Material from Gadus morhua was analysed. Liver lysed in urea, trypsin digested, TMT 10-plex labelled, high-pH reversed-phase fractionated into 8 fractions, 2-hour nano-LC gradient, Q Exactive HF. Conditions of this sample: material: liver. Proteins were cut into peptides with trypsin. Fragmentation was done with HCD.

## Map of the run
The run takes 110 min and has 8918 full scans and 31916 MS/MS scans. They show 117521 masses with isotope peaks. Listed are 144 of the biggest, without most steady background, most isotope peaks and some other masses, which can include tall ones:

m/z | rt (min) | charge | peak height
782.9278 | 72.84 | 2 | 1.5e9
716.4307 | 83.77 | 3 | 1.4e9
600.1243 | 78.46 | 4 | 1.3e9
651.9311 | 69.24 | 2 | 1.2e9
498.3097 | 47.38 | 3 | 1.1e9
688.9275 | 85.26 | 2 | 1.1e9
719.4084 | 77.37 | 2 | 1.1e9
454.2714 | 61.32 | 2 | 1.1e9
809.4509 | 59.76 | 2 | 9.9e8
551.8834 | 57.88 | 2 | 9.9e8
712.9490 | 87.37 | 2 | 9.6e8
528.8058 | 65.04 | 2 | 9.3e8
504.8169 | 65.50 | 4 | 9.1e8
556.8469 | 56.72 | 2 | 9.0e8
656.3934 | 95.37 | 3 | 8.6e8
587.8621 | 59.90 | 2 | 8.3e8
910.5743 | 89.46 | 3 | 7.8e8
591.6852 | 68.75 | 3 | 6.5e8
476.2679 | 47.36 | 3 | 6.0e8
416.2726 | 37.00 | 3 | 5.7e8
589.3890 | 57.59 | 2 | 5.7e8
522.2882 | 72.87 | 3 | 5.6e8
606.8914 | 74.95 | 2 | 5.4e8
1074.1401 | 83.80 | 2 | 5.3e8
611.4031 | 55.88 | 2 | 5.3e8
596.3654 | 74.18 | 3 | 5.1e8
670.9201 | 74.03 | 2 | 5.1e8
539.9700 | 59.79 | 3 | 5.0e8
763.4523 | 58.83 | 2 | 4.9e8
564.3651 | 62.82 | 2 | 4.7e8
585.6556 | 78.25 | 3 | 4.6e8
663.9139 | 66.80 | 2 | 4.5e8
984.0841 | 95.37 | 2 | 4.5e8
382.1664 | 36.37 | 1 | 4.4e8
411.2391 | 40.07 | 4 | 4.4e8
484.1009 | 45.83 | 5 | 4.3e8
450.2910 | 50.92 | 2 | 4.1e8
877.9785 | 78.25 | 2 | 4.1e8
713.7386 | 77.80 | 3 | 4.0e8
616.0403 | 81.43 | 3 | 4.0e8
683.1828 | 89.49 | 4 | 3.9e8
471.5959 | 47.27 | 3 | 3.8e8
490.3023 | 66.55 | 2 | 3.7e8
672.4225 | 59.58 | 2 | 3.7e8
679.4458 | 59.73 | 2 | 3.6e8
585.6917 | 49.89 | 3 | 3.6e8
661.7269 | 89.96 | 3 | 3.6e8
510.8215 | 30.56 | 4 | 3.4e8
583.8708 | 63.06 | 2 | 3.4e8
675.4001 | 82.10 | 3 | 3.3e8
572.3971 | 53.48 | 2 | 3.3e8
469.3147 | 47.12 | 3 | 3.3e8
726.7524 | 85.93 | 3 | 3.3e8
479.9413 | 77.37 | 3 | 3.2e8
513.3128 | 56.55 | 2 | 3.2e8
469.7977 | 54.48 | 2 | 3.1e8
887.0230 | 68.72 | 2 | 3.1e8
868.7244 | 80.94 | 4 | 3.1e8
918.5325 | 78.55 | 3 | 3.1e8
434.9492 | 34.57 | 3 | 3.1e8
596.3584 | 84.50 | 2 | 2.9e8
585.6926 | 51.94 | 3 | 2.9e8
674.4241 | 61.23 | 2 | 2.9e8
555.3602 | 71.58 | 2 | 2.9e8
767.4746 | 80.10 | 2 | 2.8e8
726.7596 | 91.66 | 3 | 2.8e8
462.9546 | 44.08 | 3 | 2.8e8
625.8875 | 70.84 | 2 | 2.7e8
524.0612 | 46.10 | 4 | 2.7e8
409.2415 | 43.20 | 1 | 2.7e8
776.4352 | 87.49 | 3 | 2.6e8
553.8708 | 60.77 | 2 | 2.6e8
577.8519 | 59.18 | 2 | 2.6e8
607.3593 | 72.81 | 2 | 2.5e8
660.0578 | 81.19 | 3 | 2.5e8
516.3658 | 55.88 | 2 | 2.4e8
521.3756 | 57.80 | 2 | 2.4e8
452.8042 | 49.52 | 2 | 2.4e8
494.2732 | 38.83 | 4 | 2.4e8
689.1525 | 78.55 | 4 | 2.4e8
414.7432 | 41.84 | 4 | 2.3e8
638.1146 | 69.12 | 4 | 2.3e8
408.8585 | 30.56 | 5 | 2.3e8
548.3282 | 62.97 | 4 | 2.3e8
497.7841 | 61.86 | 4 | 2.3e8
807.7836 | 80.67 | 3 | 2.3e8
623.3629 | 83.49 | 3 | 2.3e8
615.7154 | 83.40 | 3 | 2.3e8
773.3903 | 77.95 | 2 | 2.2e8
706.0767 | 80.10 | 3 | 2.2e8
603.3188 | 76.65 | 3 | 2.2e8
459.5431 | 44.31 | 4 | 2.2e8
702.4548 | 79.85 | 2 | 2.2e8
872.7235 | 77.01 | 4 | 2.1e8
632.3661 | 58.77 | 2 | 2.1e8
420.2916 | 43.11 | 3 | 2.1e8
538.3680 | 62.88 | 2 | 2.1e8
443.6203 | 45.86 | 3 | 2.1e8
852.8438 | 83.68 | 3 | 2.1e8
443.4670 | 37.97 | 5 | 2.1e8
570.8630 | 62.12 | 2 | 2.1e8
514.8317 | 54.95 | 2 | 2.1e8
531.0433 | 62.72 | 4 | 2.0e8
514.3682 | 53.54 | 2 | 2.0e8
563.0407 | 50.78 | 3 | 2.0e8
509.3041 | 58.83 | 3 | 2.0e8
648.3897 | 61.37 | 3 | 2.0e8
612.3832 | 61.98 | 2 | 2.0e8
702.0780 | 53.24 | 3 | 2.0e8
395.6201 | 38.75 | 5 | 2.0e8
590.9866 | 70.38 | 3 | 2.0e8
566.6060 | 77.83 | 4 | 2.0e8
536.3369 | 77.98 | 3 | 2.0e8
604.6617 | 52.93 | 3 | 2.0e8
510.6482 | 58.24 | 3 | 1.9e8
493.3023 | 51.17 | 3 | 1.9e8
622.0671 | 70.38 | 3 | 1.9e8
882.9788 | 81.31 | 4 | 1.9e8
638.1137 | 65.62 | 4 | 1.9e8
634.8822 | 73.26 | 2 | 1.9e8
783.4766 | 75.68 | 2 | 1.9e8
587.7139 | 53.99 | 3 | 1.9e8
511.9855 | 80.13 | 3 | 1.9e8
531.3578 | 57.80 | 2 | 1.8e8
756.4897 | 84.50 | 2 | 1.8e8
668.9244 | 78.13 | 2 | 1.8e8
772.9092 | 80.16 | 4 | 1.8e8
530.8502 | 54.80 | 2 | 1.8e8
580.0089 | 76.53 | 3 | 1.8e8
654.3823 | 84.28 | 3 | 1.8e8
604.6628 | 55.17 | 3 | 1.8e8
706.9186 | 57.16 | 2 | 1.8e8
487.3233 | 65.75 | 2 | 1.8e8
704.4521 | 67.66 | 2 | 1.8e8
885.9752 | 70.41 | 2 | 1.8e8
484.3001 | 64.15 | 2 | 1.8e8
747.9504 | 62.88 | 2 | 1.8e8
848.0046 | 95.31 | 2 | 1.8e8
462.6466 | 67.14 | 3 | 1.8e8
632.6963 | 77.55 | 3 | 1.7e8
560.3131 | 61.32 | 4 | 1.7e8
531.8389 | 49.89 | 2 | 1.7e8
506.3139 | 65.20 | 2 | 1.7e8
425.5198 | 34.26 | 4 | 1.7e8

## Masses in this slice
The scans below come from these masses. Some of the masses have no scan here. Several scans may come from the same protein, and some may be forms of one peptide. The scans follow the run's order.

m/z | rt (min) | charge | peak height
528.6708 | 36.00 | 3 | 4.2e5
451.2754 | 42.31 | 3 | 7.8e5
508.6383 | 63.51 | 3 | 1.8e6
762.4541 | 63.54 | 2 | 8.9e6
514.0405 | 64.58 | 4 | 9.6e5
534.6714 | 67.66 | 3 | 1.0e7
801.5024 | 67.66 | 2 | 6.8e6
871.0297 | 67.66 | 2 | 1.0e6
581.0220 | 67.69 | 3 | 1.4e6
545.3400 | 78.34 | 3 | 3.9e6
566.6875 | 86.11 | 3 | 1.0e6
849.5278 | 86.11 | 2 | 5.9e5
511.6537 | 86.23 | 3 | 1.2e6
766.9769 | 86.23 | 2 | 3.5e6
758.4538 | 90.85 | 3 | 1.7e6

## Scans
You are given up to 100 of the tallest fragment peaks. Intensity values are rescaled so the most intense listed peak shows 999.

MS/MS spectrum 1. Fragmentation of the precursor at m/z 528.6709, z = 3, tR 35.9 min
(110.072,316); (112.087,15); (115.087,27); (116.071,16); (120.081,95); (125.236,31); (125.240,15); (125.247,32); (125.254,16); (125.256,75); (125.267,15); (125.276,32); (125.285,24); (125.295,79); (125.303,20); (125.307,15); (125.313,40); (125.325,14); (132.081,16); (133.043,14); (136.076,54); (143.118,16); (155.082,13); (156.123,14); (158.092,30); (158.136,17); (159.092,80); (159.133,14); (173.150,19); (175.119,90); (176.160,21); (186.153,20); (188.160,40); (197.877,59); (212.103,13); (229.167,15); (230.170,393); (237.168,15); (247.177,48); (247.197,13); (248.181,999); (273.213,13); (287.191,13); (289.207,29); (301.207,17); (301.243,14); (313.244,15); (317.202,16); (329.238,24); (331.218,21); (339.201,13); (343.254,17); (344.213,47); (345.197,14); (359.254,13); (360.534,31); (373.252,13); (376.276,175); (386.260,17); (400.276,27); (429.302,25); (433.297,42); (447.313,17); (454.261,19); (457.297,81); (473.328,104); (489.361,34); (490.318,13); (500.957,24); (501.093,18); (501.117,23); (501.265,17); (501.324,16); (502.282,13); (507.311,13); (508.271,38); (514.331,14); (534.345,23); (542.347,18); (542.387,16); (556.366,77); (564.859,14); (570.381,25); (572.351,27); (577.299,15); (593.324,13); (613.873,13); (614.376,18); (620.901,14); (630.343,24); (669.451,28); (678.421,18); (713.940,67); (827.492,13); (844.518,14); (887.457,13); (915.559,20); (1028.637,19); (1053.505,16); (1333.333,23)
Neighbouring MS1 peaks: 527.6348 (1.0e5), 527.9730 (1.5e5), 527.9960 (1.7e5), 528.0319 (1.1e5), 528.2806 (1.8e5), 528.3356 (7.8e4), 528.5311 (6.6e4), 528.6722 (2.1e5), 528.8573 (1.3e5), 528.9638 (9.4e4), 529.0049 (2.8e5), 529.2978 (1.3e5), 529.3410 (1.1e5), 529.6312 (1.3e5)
What it could be:
1. [TMT6plex]-NIVIATGGRPK[TMT6plex] [0.90]
Source protein: Thioredoxin reductase 2 (TXNRD2, A0A8C5CZN4)
Ion assignments: [(376.276, "y1"), (473.328, "y2"), (237.168, "y2^2"), (844.518, "y6"), (915.559, "y7"), (1028.637, "y8"), (620.901, "y10^2"), (344.213, "b1"), (457.297, "b2"), (556.366, "b3"), (669.451, "b4"), (827.492, "y6-NH3"), (429.302, "a2"), (112.087, "R-NH3 immonium"), (230.170, "intact tag")]

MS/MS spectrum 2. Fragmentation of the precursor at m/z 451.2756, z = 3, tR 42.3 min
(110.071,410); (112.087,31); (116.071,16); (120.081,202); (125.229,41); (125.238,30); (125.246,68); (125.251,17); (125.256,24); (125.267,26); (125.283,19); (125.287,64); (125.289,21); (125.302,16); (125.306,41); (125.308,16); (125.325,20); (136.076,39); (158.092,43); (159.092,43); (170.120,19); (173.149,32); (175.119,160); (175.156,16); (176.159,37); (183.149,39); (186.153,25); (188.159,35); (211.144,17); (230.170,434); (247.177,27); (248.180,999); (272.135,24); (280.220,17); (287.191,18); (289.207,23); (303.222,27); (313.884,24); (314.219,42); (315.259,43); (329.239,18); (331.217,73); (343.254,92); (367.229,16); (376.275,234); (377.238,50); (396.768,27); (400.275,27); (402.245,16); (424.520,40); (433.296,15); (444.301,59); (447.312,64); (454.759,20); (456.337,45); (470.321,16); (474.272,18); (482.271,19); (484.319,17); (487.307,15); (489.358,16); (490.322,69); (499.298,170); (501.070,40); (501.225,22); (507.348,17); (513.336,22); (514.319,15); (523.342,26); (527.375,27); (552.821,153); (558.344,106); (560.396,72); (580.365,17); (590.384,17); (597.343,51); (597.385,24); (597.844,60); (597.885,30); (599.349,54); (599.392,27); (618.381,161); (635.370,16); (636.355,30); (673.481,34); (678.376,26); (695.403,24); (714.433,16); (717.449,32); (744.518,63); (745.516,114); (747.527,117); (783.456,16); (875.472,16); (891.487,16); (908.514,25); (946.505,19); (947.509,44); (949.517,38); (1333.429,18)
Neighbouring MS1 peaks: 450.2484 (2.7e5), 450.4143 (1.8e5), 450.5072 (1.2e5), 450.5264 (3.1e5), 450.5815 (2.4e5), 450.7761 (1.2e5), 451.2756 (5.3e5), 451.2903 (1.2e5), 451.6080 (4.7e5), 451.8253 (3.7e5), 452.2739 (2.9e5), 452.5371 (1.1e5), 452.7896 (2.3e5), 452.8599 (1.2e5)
What it could be:
1. [TMT6plex]-LTSMFVLRR [0.35]
Source protein: RAD54 homolog B (RAD54B, A0A8C5FS81), if the peptide is right
Ion assignments: [(175.119, "y1"), (331.217, "y2"), (454.759, "y7^2"), (343.254, "b1"), (444.301, "b2"), (908.514, "b6"), (158.092, "y1-NH3"), (891.487, "y7-NH3"), (315.259, "a1"), (112.087, "R-NH3 immonium"), (120.081, "F immonium"), (230.170, "intact tag")]

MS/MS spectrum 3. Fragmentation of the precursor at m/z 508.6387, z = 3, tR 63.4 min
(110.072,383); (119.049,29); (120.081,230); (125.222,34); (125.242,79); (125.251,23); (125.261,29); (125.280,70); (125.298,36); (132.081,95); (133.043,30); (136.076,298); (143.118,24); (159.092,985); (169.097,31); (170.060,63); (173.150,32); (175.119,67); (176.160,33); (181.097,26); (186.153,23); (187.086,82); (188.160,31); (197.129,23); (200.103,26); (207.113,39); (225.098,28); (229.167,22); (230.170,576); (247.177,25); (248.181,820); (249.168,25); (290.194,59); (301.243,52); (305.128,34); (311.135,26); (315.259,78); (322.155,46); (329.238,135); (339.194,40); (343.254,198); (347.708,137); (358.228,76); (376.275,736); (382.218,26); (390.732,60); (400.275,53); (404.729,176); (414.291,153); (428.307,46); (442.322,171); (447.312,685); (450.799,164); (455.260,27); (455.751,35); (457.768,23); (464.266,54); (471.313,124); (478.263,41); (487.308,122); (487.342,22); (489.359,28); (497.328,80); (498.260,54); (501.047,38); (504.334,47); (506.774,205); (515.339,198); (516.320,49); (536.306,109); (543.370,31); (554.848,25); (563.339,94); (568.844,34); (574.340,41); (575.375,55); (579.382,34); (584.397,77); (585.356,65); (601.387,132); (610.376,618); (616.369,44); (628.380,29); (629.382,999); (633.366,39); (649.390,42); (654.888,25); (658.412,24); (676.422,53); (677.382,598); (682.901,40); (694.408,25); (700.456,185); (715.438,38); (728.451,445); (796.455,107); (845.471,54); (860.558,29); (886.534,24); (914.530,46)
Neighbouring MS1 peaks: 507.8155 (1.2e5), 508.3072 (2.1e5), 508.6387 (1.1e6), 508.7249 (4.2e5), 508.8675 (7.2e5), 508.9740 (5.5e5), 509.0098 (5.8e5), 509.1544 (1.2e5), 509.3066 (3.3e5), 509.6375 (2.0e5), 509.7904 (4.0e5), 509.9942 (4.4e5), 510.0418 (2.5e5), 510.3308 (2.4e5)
What it could be:
1. [TMT6plex]-IATNVWYAK[TMT6plex] [0.99]
Source protein: Desmoglein 2 (dsg2l, A0A8C5B8F8)
Ion assignments: [(376.275, "y1"), (447.312, "y2"), (610.376, "y3"), (796.455, "y4"), (343.254, "b1"), (414.291, "b2"), (515.339, "b3"), (629.382, "b4"), (728.451, "b5"), (914.530, "b6"), (497.328, "b3-H2O"), (315.259, "a1"), (487.342, "a3"), (601.387, "a4"), (700.456, "a5"), (886.534, "a6"), (136.076, "Y immonium"), (159.092, "W immonium"), (230.170, "intact tag")]

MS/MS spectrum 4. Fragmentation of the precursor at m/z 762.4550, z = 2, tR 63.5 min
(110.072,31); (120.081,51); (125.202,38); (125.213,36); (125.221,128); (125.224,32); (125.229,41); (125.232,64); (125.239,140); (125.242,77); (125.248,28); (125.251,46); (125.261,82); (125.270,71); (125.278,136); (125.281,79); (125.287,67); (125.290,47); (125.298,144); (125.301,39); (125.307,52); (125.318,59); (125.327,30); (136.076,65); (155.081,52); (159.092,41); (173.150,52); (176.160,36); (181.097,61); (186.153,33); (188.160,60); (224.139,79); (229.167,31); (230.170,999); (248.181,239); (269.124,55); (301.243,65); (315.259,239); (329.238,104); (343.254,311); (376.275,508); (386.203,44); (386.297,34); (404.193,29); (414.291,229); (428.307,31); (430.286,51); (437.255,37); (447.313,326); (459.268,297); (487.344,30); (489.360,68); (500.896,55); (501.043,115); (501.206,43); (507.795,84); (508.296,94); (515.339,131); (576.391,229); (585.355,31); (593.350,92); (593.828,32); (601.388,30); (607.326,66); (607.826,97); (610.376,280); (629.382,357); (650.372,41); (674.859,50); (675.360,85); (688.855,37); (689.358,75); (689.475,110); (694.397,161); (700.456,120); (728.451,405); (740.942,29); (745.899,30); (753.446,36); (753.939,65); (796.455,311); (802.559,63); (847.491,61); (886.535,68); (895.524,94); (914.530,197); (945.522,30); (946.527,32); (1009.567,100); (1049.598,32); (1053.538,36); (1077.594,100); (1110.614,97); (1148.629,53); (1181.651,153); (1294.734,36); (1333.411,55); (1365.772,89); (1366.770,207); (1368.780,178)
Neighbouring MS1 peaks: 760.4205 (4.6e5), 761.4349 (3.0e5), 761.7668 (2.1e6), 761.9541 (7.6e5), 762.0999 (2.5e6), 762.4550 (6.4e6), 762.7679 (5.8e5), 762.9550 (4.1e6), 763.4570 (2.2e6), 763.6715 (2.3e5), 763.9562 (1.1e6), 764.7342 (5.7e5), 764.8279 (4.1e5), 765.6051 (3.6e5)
The same neutral mass as scan 3, at another charge and at about the same time. Recurring here: scan 3's b3, b4, b5, b6, y1, y2, y3 and y4.
What it could be:
1. [TMT6plex]-IATNVWYAK[TMT6plex] [0.99]
Source protein: Desmoglein 2 (dsg2l, A0A8C5B8F8)
Ion assignments: [(376.275, "y1"), (447.313, "y2"), (610.376, "y3"), (796.455, "y4"), (895.524, "y5"), (1009.567, "y6"), (1110.614, "y7"), (1181.651, "y8"), (343.254, "b1"), (414.291, "b2"), (515.339, "b3"), (629.382, "b4"), (728.451, "b5"), (914.530, "b6"), (1077.594, "b7"), (1148.629, "b8"), (430.286, "y2-NH3"), (593.350, "y3-NH3"), (315.259, "a1"), (386.297, "a2"), (487.344, "a3"), (601.388, "a4"), (700.456, "a5"), (886.535, "a6"), (1049.598, "a7"), (753.446, "p-H2O^2"), (753.939, "p-NH3^2"), (386.203, "int ATNV"), (136.076, "Y immonium"), (159.092, "W immonium"), (230.170, "intact tag")]

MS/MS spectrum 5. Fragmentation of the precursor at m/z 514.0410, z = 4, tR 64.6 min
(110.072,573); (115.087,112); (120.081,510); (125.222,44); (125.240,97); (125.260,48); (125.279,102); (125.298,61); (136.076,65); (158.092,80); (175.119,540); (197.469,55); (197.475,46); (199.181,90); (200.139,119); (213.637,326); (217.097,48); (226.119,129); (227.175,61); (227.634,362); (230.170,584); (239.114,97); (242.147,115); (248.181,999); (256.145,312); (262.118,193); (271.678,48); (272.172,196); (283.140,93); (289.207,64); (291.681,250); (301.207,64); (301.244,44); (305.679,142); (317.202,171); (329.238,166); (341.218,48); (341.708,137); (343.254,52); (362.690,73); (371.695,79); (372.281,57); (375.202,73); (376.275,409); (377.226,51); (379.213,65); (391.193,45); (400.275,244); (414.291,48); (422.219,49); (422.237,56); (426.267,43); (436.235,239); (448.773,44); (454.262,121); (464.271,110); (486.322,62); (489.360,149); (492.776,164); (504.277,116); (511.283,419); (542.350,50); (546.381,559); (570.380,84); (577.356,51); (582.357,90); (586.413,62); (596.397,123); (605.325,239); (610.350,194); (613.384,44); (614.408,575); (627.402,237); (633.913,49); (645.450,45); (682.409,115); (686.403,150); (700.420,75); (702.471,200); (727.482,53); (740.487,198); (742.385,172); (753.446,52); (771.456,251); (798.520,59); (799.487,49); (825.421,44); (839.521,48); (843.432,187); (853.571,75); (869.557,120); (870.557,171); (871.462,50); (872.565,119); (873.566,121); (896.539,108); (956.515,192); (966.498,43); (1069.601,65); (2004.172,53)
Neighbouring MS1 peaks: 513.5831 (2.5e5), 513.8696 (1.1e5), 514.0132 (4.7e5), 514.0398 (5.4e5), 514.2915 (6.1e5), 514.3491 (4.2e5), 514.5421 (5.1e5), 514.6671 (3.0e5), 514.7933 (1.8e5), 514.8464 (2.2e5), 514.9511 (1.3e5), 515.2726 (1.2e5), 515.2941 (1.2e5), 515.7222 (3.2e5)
What it could be:
1. [TMT6plex]-SHGVFNLILTHTLTDR [0.99]
Source protein: Kinesin motor domain-containing protein (A0A8C5FDZ8)
Ion assignments: [(175.119, "y1"), (391.193, "y3"), (504.277, "y4"), (605.325, "y5"), (742.385, "y6"), (371.695, "y6^2"), (843.432, "y7"), (422.219, "y7^2"), (956.515, "y8"), (1069.601, "y9"), (317.202, "b1"), (454.262, "b2"), (227.634, "b2^2"), (511.283, "b3"), (256.145, "b3^2"), (610.350, "b4"), (305.679, "b4^2"), (379.213, "b5^2"), (871.462, "b6"), (436.235, "b6^2"), (492.776, "b7^2"), (158.092, "y1-NH3"), (362.690, "y6-H2O^2"), (825.421, "y7-H2O"), (289.207, "a1"), (426.267, "a2"), (582.357, "a4"), (341.218, "int NLI"), (375.202, "int FNL"), (110.072, "H immonium"), (120.081, "F immonium"), (230.170, "intact tag")]

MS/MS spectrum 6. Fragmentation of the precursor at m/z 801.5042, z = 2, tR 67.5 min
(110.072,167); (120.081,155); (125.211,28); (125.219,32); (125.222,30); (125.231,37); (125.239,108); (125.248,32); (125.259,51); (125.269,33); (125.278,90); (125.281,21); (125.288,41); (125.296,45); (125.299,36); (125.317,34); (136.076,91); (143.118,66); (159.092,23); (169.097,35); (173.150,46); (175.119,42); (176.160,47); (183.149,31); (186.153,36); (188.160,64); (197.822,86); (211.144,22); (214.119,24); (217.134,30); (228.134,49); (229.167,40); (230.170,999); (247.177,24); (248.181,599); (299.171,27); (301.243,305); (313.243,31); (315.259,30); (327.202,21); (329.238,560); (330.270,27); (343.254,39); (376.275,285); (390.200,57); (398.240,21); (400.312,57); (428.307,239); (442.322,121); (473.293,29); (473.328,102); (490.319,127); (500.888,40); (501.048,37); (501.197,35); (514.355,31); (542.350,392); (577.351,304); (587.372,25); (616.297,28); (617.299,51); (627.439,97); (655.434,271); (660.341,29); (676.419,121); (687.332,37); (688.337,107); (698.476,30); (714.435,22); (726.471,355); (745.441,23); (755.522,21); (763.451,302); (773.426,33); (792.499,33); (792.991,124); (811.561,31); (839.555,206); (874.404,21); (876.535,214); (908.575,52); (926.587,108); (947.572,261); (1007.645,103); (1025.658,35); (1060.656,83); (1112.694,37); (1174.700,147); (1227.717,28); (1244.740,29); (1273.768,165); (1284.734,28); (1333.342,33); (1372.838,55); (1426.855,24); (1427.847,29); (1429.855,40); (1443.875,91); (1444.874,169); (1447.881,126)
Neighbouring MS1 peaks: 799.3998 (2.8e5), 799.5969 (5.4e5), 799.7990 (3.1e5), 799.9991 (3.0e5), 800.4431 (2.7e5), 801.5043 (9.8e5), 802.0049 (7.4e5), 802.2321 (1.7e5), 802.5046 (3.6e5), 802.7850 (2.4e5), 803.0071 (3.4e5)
What it could be:
1. [TMT6plex]-VVNLALSVSNK[TMT6plex] [0.99]
Source protein: Desmoglein 2 (dsg2l, A0A8C5B8F8)
Ion assignments: [(376.275, "y1"), (490.319, "y2"), (577.351, "y3"), (676.419, "y4"), (763.451, "y5"), (876.535, "y6"), (947.572, "y7"), (1060.656, "y8"), (1174.700, "y9"), (1273.768, "y10"), (329.238, "b1"), (428.307, "b2"), (542.350, "b3"), (655.434, "b4"), (726.471, "b5"), (839.555, "b6"), (926.587, "b7"), (1025.658, "b8"), (1112.694, "b9"), (473.293, "y2-NH3"), (745.441, "y5-H2O"), (908.575, "b7-H2O"), (1007.645, "b8-H2O"), (301.243, "a1"), (400.312, "a2"), (514.355, "a3"), (627.439, "a4"), (698.476, "a5"), (811.561, "a6"), (792.499, "p-H2O^2"), (792.991, "p-NH3^2"), (214.119, "int VN"), (228.134, "int NL"), (299.171, "int NLA"), (327.202, "int VNL"), (398.240, "int VNLA"), (230.170, "intact tag")]

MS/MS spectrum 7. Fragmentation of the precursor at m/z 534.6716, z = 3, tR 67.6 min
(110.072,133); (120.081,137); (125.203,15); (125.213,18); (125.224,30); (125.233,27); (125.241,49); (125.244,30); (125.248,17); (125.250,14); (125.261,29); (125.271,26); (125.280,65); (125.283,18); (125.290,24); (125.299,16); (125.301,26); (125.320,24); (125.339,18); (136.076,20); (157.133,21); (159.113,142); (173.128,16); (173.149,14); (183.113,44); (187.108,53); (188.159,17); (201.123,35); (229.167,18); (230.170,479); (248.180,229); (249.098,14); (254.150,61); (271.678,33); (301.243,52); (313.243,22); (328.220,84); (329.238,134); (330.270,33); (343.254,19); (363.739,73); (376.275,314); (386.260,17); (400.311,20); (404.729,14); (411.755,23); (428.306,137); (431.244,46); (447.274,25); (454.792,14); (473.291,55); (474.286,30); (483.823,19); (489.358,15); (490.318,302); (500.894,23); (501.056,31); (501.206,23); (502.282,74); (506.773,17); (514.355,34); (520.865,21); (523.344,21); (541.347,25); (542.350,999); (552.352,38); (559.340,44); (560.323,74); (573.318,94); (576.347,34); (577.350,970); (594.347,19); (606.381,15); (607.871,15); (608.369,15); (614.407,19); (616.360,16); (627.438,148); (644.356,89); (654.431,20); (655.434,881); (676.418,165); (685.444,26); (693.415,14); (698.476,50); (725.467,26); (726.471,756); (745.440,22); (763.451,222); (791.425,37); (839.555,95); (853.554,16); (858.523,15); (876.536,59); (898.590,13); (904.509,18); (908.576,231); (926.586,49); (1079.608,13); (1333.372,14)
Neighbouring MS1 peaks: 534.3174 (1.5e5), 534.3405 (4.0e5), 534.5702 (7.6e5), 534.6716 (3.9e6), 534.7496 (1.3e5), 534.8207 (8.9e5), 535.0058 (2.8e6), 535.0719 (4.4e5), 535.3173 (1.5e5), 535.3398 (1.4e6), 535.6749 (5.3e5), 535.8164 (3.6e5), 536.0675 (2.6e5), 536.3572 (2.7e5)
Same neutral mass as scan 6, in a different charge state and at about the same time. Recurring here: that scan's b6, b7, y1, y2, y3, y4, y5 and y6.
What it could be:
1. [TMT6plex]-VVNLALSVSNK[TMT6plex] [0.99]
Source protein: Desmoglein 2 (dsg2l, A0A8C5B8F8)
Ion assignments: [(376.275, "y1"), (490.318, "y2"), (577.350, "y3"), (676.418, "y4"), (763.451, "y5"), (876.536, "y6"), (474.286, "y7^2"), (329.238, "b1"), (428.306, "b2"), (542.350, "b3"), (655.434, "b4"), (726.471, "b5"), (839.555, "b6"), (926.586, "b7"), (473.291, "y2-NH3"), (559.340, "y3-H2O"), (560.323, "y3-NH3"), (745.440, "y5-H2O"), (858.523, "y6-H2O"), (908.576, "b7-H2O"), (301.243, "a1"), (400.311, "a2"), (514.355, "a3"), (627.438, "a4"), (698.476, "a5"), (898.590, "a7"), (159.113, "int SV-CO"), (173.128, "int LS-CO"), (183.113, "int LS-H2O"), (187.108, "int SV"), (201.123, "int LS"), (230.170, "intact tag")]

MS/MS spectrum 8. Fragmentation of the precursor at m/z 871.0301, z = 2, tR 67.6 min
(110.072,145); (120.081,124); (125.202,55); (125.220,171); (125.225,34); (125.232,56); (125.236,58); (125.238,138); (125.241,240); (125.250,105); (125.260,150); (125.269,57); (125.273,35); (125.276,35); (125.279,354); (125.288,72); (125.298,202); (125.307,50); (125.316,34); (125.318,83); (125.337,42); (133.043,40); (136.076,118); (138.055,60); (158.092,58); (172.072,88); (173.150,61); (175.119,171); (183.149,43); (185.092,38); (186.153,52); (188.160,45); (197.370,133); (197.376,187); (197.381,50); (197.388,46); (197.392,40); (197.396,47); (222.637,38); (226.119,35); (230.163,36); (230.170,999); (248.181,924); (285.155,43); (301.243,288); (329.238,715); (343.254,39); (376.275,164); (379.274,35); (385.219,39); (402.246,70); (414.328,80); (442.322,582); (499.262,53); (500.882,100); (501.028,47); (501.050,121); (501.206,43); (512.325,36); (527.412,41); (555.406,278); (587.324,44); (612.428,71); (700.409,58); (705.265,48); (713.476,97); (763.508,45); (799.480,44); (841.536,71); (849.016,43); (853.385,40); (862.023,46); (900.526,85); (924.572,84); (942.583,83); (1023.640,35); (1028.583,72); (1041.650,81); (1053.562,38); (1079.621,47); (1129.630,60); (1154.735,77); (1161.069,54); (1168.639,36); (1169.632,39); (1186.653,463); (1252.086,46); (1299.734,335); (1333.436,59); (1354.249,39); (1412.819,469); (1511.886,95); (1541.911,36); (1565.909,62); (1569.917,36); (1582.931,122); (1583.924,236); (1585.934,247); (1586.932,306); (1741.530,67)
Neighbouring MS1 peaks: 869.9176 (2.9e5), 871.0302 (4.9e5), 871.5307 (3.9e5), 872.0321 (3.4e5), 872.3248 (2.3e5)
What it could be:
1. [TMT6plex]-VIIGTQTVLANGGLR [0.99]
Source protein: Translation initiation factor eIF2B subunit beta (eif2b2, A0A8C5B515)
Ion assignments: [(175.119, "y1"), (402.246, "y4"), (587.324, "y6"), (700.409, "y7"), (799.480, "y8"), (900.526, "y9"), (1028.583, "y10"), (1129.630, "y11"), (1186.653, "y12"), (1299.734, "y13"), (1412.819, "y14"), (329.238, "b1"), (442.322, "b2"), (555.406, "b3"), (612.428, "b4"), (713.476, "b5"), (841.536, "b6"), (942.583, "b7"), (1041.650, "b8"), (1154.735, "b9"), (158.092, "y1-NH3"), (385.219, "y4-NH3"), (499.262, "y5-NH3"), (1168.639, "y12-H2O"), (1169.632, "y12-NH3"), (924.572, "b7-H2O"), (1023.640, "b8-H2O"), (301.243, "a1"), (414.328, "a2"), (527.412, "a3"), (862.023, "p-H2O^2"), (230.170, "intact tag")]

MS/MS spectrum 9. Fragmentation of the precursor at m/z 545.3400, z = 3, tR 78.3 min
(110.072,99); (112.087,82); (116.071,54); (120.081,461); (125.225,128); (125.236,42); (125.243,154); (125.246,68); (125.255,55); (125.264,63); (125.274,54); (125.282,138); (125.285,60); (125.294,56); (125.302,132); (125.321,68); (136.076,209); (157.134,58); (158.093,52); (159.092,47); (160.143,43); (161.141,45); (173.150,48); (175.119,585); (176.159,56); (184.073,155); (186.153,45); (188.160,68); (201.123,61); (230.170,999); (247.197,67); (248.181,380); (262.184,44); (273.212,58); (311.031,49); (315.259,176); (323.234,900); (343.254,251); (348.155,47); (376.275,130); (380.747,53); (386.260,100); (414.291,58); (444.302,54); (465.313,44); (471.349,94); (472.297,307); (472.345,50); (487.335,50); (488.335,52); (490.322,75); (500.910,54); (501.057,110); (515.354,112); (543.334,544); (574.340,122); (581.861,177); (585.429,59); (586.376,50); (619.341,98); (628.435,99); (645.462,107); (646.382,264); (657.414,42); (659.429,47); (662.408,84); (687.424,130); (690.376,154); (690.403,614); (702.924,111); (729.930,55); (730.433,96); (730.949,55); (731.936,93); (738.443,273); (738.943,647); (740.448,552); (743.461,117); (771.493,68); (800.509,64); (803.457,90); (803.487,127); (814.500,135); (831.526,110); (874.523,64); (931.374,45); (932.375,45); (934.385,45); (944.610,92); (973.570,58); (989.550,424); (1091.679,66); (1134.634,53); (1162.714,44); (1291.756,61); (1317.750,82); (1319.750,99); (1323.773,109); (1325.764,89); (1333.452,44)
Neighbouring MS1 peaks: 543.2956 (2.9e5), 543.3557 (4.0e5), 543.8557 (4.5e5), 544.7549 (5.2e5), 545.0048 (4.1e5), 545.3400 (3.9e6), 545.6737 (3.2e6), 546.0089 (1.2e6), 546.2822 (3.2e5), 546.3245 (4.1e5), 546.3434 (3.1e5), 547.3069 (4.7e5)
What it could be:
1. [TMT6plex]-IEAFLADLK[TMT6plex]R [0.99]
Source protein: Translation initiation factor eIF2B subunit beta (eif2b2, A0A8C5B515)
Ion assignments: [(175.119, "y1"), (645.462, "y3"), (323.234, "y3^2"), (380.747, "y4^2"), (831.526, "y5"), (944.610, "y6"), (1091.679, "y7"), (1162.714, "y8"), (581.861, "y8^2"), (1291.756, "y9"), (646.382, "y9^2"), (343.254, "b1"), (472.297, "b2"), (543.334, "b3"), (690.403, "b4"), (803.487, "b5"), (874.523, "b6"), (989.550, "b7"), (158.093, "y1-NH3"), (515.354, "y2-NH3"), (628.435, "y3-NH3"), (743.461, "y4-NH3"), (814.500, "y5-NH3"), (315.259, "a1"), (444.302, "a2"), (662.408, "a4"), (348.155, "int EAF"), (471.349, "int LK[TMT6plex]"), (586.376, "int DLK[TMT6plex]"), (657.414, "int ADLK[TMT6plex]"), (112.087, "R-NH3 immonium"), (120.081, "F immonium"), (230.170, "intact tag")]

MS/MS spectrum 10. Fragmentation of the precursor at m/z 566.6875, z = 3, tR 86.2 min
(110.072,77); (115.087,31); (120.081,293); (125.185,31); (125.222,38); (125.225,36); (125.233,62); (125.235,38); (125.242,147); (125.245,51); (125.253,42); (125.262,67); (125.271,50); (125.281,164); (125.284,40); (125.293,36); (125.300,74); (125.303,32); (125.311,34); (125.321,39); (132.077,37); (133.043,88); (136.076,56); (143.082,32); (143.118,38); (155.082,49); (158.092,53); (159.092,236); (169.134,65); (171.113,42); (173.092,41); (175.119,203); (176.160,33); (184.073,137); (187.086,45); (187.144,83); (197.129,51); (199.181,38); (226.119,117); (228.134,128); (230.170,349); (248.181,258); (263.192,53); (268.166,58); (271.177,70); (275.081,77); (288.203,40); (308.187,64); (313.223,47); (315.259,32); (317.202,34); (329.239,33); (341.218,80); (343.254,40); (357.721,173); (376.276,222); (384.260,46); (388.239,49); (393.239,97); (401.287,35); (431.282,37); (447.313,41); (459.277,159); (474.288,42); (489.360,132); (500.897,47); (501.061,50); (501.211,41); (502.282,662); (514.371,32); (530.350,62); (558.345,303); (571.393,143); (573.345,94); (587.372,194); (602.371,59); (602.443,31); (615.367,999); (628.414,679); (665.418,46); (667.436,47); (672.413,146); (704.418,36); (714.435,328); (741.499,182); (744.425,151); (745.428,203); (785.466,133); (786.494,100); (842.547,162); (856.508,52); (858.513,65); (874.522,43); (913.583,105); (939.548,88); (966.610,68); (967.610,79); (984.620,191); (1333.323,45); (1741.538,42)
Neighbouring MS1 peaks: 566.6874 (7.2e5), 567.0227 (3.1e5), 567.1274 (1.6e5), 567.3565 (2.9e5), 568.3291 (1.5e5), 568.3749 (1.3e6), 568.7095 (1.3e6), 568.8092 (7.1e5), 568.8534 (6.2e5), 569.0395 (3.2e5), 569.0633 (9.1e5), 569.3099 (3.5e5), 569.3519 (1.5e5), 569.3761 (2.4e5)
What it could be:
1. [TMT6plex]-SANLVAATLGGILLR [0.99]
Source protein: hexokinase (LOC115540429, A0A8C5C3W9)
Ion assignments: [(175.119, "y1"), (288.203, "y2"), (401.287, "y3"), (514.371, "y4"), (571.393, "y5"), (628.414, "y6"), (741.499, "y7"), (842.547, "y8"), (913.583, "y9"), (984.620, "y10"), (317.202, "b1"), (388.239, "b2"), (502.282, "b3"), (615.367, "b4"), (714.435, "b5"), (785.466, "b6"), (856.508, "b7"), (158.092, "y1-NH3"), (271.177, "y2-NH3"), (384.260, "y3-NH3"), (966.610, "y10-H2O"), (939.548, "b8-H2O"), (474.288, "a3"), (587.372, "a4"), (115.087, "int AA-CO"), (143.082, "int AA"), (143.118, "int VA-CO"), (155.082, "int AT-H2O"), (171.113, "int VA"), (173.092, "int AT"), (228.134, "int NL"), (341.218, "int LGGI"), (230.170, "intact tag"), (967.610, "y10-H2O+i")]

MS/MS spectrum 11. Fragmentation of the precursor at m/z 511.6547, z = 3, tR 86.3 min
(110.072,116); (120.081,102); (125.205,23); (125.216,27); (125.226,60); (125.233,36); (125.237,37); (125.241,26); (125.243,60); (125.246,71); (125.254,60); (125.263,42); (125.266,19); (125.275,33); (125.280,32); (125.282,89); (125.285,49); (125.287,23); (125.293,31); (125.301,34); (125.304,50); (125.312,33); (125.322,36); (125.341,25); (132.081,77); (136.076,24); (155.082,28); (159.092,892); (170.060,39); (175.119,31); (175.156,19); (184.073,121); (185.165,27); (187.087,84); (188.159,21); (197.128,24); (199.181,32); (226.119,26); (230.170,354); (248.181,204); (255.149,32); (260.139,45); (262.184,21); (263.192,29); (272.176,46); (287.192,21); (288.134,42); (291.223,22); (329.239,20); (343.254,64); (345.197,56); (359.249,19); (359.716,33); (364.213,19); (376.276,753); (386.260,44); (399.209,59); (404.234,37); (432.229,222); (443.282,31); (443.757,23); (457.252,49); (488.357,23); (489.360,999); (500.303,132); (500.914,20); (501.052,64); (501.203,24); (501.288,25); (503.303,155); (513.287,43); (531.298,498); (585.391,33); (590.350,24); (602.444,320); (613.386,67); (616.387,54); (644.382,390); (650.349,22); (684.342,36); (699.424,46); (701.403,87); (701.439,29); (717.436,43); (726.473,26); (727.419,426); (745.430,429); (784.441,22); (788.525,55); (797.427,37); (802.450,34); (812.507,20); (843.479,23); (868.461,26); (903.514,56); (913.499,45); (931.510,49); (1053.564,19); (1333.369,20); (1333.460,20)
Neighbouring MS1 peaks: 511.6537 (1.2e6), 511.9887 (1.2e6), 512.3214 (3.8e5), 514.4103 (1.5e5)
What it could be:
1. [TMT6plex]-DSVLTWLLK[TMT6plex] [0.99]
Source protein: Kinesin motor domain-containing protein (A0A8C5FDZ8)
Ion assignments: [(376.276, "y1"), (489.360, "y2"), (602.444, "y3"), (788.525, "y4"), (345.197, "b1"), (432.229, "b2"), (531.298, "b3"), (644.382, "b4"), (745.430, "b5"), (931.510, "b6"), (359.249, "y1-NH3"), (513.287, "b3-H2O"), (727.419, "b5-H2O"), (913.499, "b6-H2O"), (404.234, "a2"), (503.303, "a3"), (616.387, "a4"), (717.436, "a5"), (903.514, "a6"), (260.139, "int TW-CO"), (288.134, "int TW"), (159.092, "W immonium"), (230.170, "intact tag")]

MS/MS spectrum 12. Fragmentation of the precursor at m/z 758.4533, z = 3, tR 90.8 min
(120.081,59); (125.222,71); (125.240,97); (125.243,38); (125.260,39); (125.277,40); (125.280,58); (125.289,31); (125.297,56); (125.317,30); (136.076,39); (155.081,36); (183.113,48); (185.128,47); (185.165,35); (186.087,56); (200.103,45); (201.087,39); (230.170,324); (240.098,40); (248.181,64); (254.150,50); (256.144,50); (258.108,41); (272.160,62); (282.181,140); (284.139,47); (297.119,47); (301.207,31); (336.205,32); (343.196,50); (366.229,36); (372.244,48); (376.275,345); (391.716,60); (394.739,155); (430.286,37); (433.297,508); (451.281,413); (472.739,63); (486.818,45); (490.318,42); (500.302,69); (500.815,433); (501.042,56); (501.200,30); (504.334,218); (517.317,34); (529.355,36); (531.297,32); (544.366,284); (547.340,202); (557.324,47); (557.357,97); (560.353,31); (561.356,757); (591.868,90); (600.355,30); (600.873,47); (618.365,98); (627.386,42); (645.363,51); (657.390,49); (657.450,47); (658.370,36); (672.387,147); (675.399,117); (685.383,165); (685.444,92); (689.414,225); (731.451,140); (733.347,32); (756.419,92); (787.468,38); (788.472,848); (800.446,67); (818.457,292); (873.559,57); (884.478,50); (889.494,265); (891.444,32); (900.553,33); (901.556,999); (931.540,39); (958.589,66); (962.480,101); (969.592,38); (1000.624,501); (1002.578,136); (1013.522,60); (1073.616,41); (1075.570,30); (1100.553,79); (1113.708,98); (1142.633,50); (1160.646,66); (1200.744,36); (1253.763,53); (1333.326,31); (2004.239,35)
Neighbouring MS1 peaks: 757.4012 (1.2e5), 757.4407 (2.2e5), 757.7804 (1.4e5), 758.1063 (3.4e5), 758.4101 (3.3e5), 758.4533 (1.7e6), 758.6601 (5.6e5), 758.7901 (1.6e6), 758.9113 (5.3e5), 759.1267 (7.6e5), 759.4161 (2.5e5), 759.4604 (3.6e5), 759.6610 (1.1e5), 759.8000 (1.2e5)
What it could be:
1. [TMT6plex]-SLSTLGLVISALAEQGAGK[TMT6plex] [0.99]
Source protein: Kinesin motor domain-containing protein (A0A8C5FDZ8)
Ion assignments: [(376.275, "y1"), (433.297, "y2"), (504.334, "y3"), (561.356, "y4"), (689.414, "y5"), (818.457, "y6"), (889.494, "y7"), (1002.578, "y8"), (1073.616, "y9"), (1160.646, "y10"), (430.286, "b2"), (517.317, "b3"), (618.365, "b4"), (731.451, "b5"), (788.472, "b6"), (901.556, "b7"), (1000.624, "b8"), (1113.708, "b9"), (1200.744, "b10"), (672.387, "y5-NH3"), (800.446, "y6-H2O"), (1142.633, "y10-H2O"), (600.355, "b4-H2O"), (1253.763, "b11-H2O"), (873.559, "a7"), (185.128, "int AL"), (186.087, "int QG"), (201.087, "int AE"), (240.098, "int EQ-H2O"), (254.150, "int TLG-H2O"), (258.108, "int EQ"), (272.160, "int TLG"), (343.196, "int SALA"), (230.170, "intact tag")]

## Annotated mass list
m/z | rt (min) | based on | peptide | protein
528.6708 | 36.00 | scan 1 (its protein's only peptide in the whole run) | [TMT6plex]-NIVIATGGRPK[TMT6plex] | TXNRD2 (rests on one peptide)
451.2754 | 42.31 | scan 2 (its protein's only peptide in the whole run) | [TMT6plex]-LTSMFVLRR (only a guess) | RAD54B, if the peptide is right (rests on one peptide)
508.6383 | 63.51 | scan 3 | [TMT6plex]-IATNVWYAK[TMT6plex] | dsg2l
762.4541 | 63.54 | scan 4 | [TMT6plex]-IATNVWYAK[TMT6plex] | dsg2l
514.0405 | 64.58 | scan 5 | [TMT6plex]-SHGVFNLILTHTLTDR | Kinesin motor domain-containing protein (A0A8C5FDZ8)
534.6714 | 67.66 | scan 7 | [TMT6plex]-VVNLALSVSNK[TMT6plex] | dsg2l
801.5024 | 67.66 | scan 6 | [TMT6plex]-VVNLALSVSNK[TMT6plex] | dsg2l
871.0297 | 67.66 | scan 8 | [TMT6plex]-VIIGTQTVLANGGLR | eif2b2
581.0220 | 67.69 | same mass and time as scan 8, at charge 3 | [TMT6plex]-VIIGTQTVLANGGLR | eif2b2
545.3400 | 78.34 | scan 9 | [TMT6plex]-IEAFLADLK[TMT6plex]R | eif2b2
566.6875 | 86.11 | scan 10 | [TMT6plex]-SANLVAATLGGILLR | hexokinase (A0A8C5C3W9)
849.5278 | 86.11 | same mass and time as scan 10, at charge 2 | [TMT6plex]-SANLVAATLGGILLR | hexokinase (A0A8C5C3W9)
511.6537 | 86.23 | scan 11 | [TMT6plex]-DSVLTWLLK[TMT6plex] | Kinesin motor domain-containing protein (A0A8C5FDZ8)
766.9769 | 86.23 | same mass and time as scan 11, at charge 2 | [TMT6plex]-DSVLTWLLK[TMT6plex] | Kinesin motor domain-containing protein (A0A8C5FDZ8)
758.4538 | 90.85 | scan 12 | [TMT6plex]-SLSTLGLVISALAEQGAGK[TMT6plex] | Kinesin motor domain-containing protein (A0A8C5FDZ8)

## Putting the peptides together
- Scans 3, 4, 6 and 7: 2 peptides of Desmoglein 2 (dsg2l, A0A8C5B8F8). These scans cover residues 323-333 and 397-405 of its 1137 residues.
- Scans 5, 11 and 12: 3 peptides of Kinesin motor domain-containing protein (A0A8C5FDZ8). These scans cover residues 135-150, 192-210 and 220-228 of its 1880 residues.
- Scans 8 and 9: 2 peptides of Translation initiation factor eIF2B subunit beta (eif2b2, A0A8C5B515). These scans cover residues 14-23 and 236-250 of its 358 residues.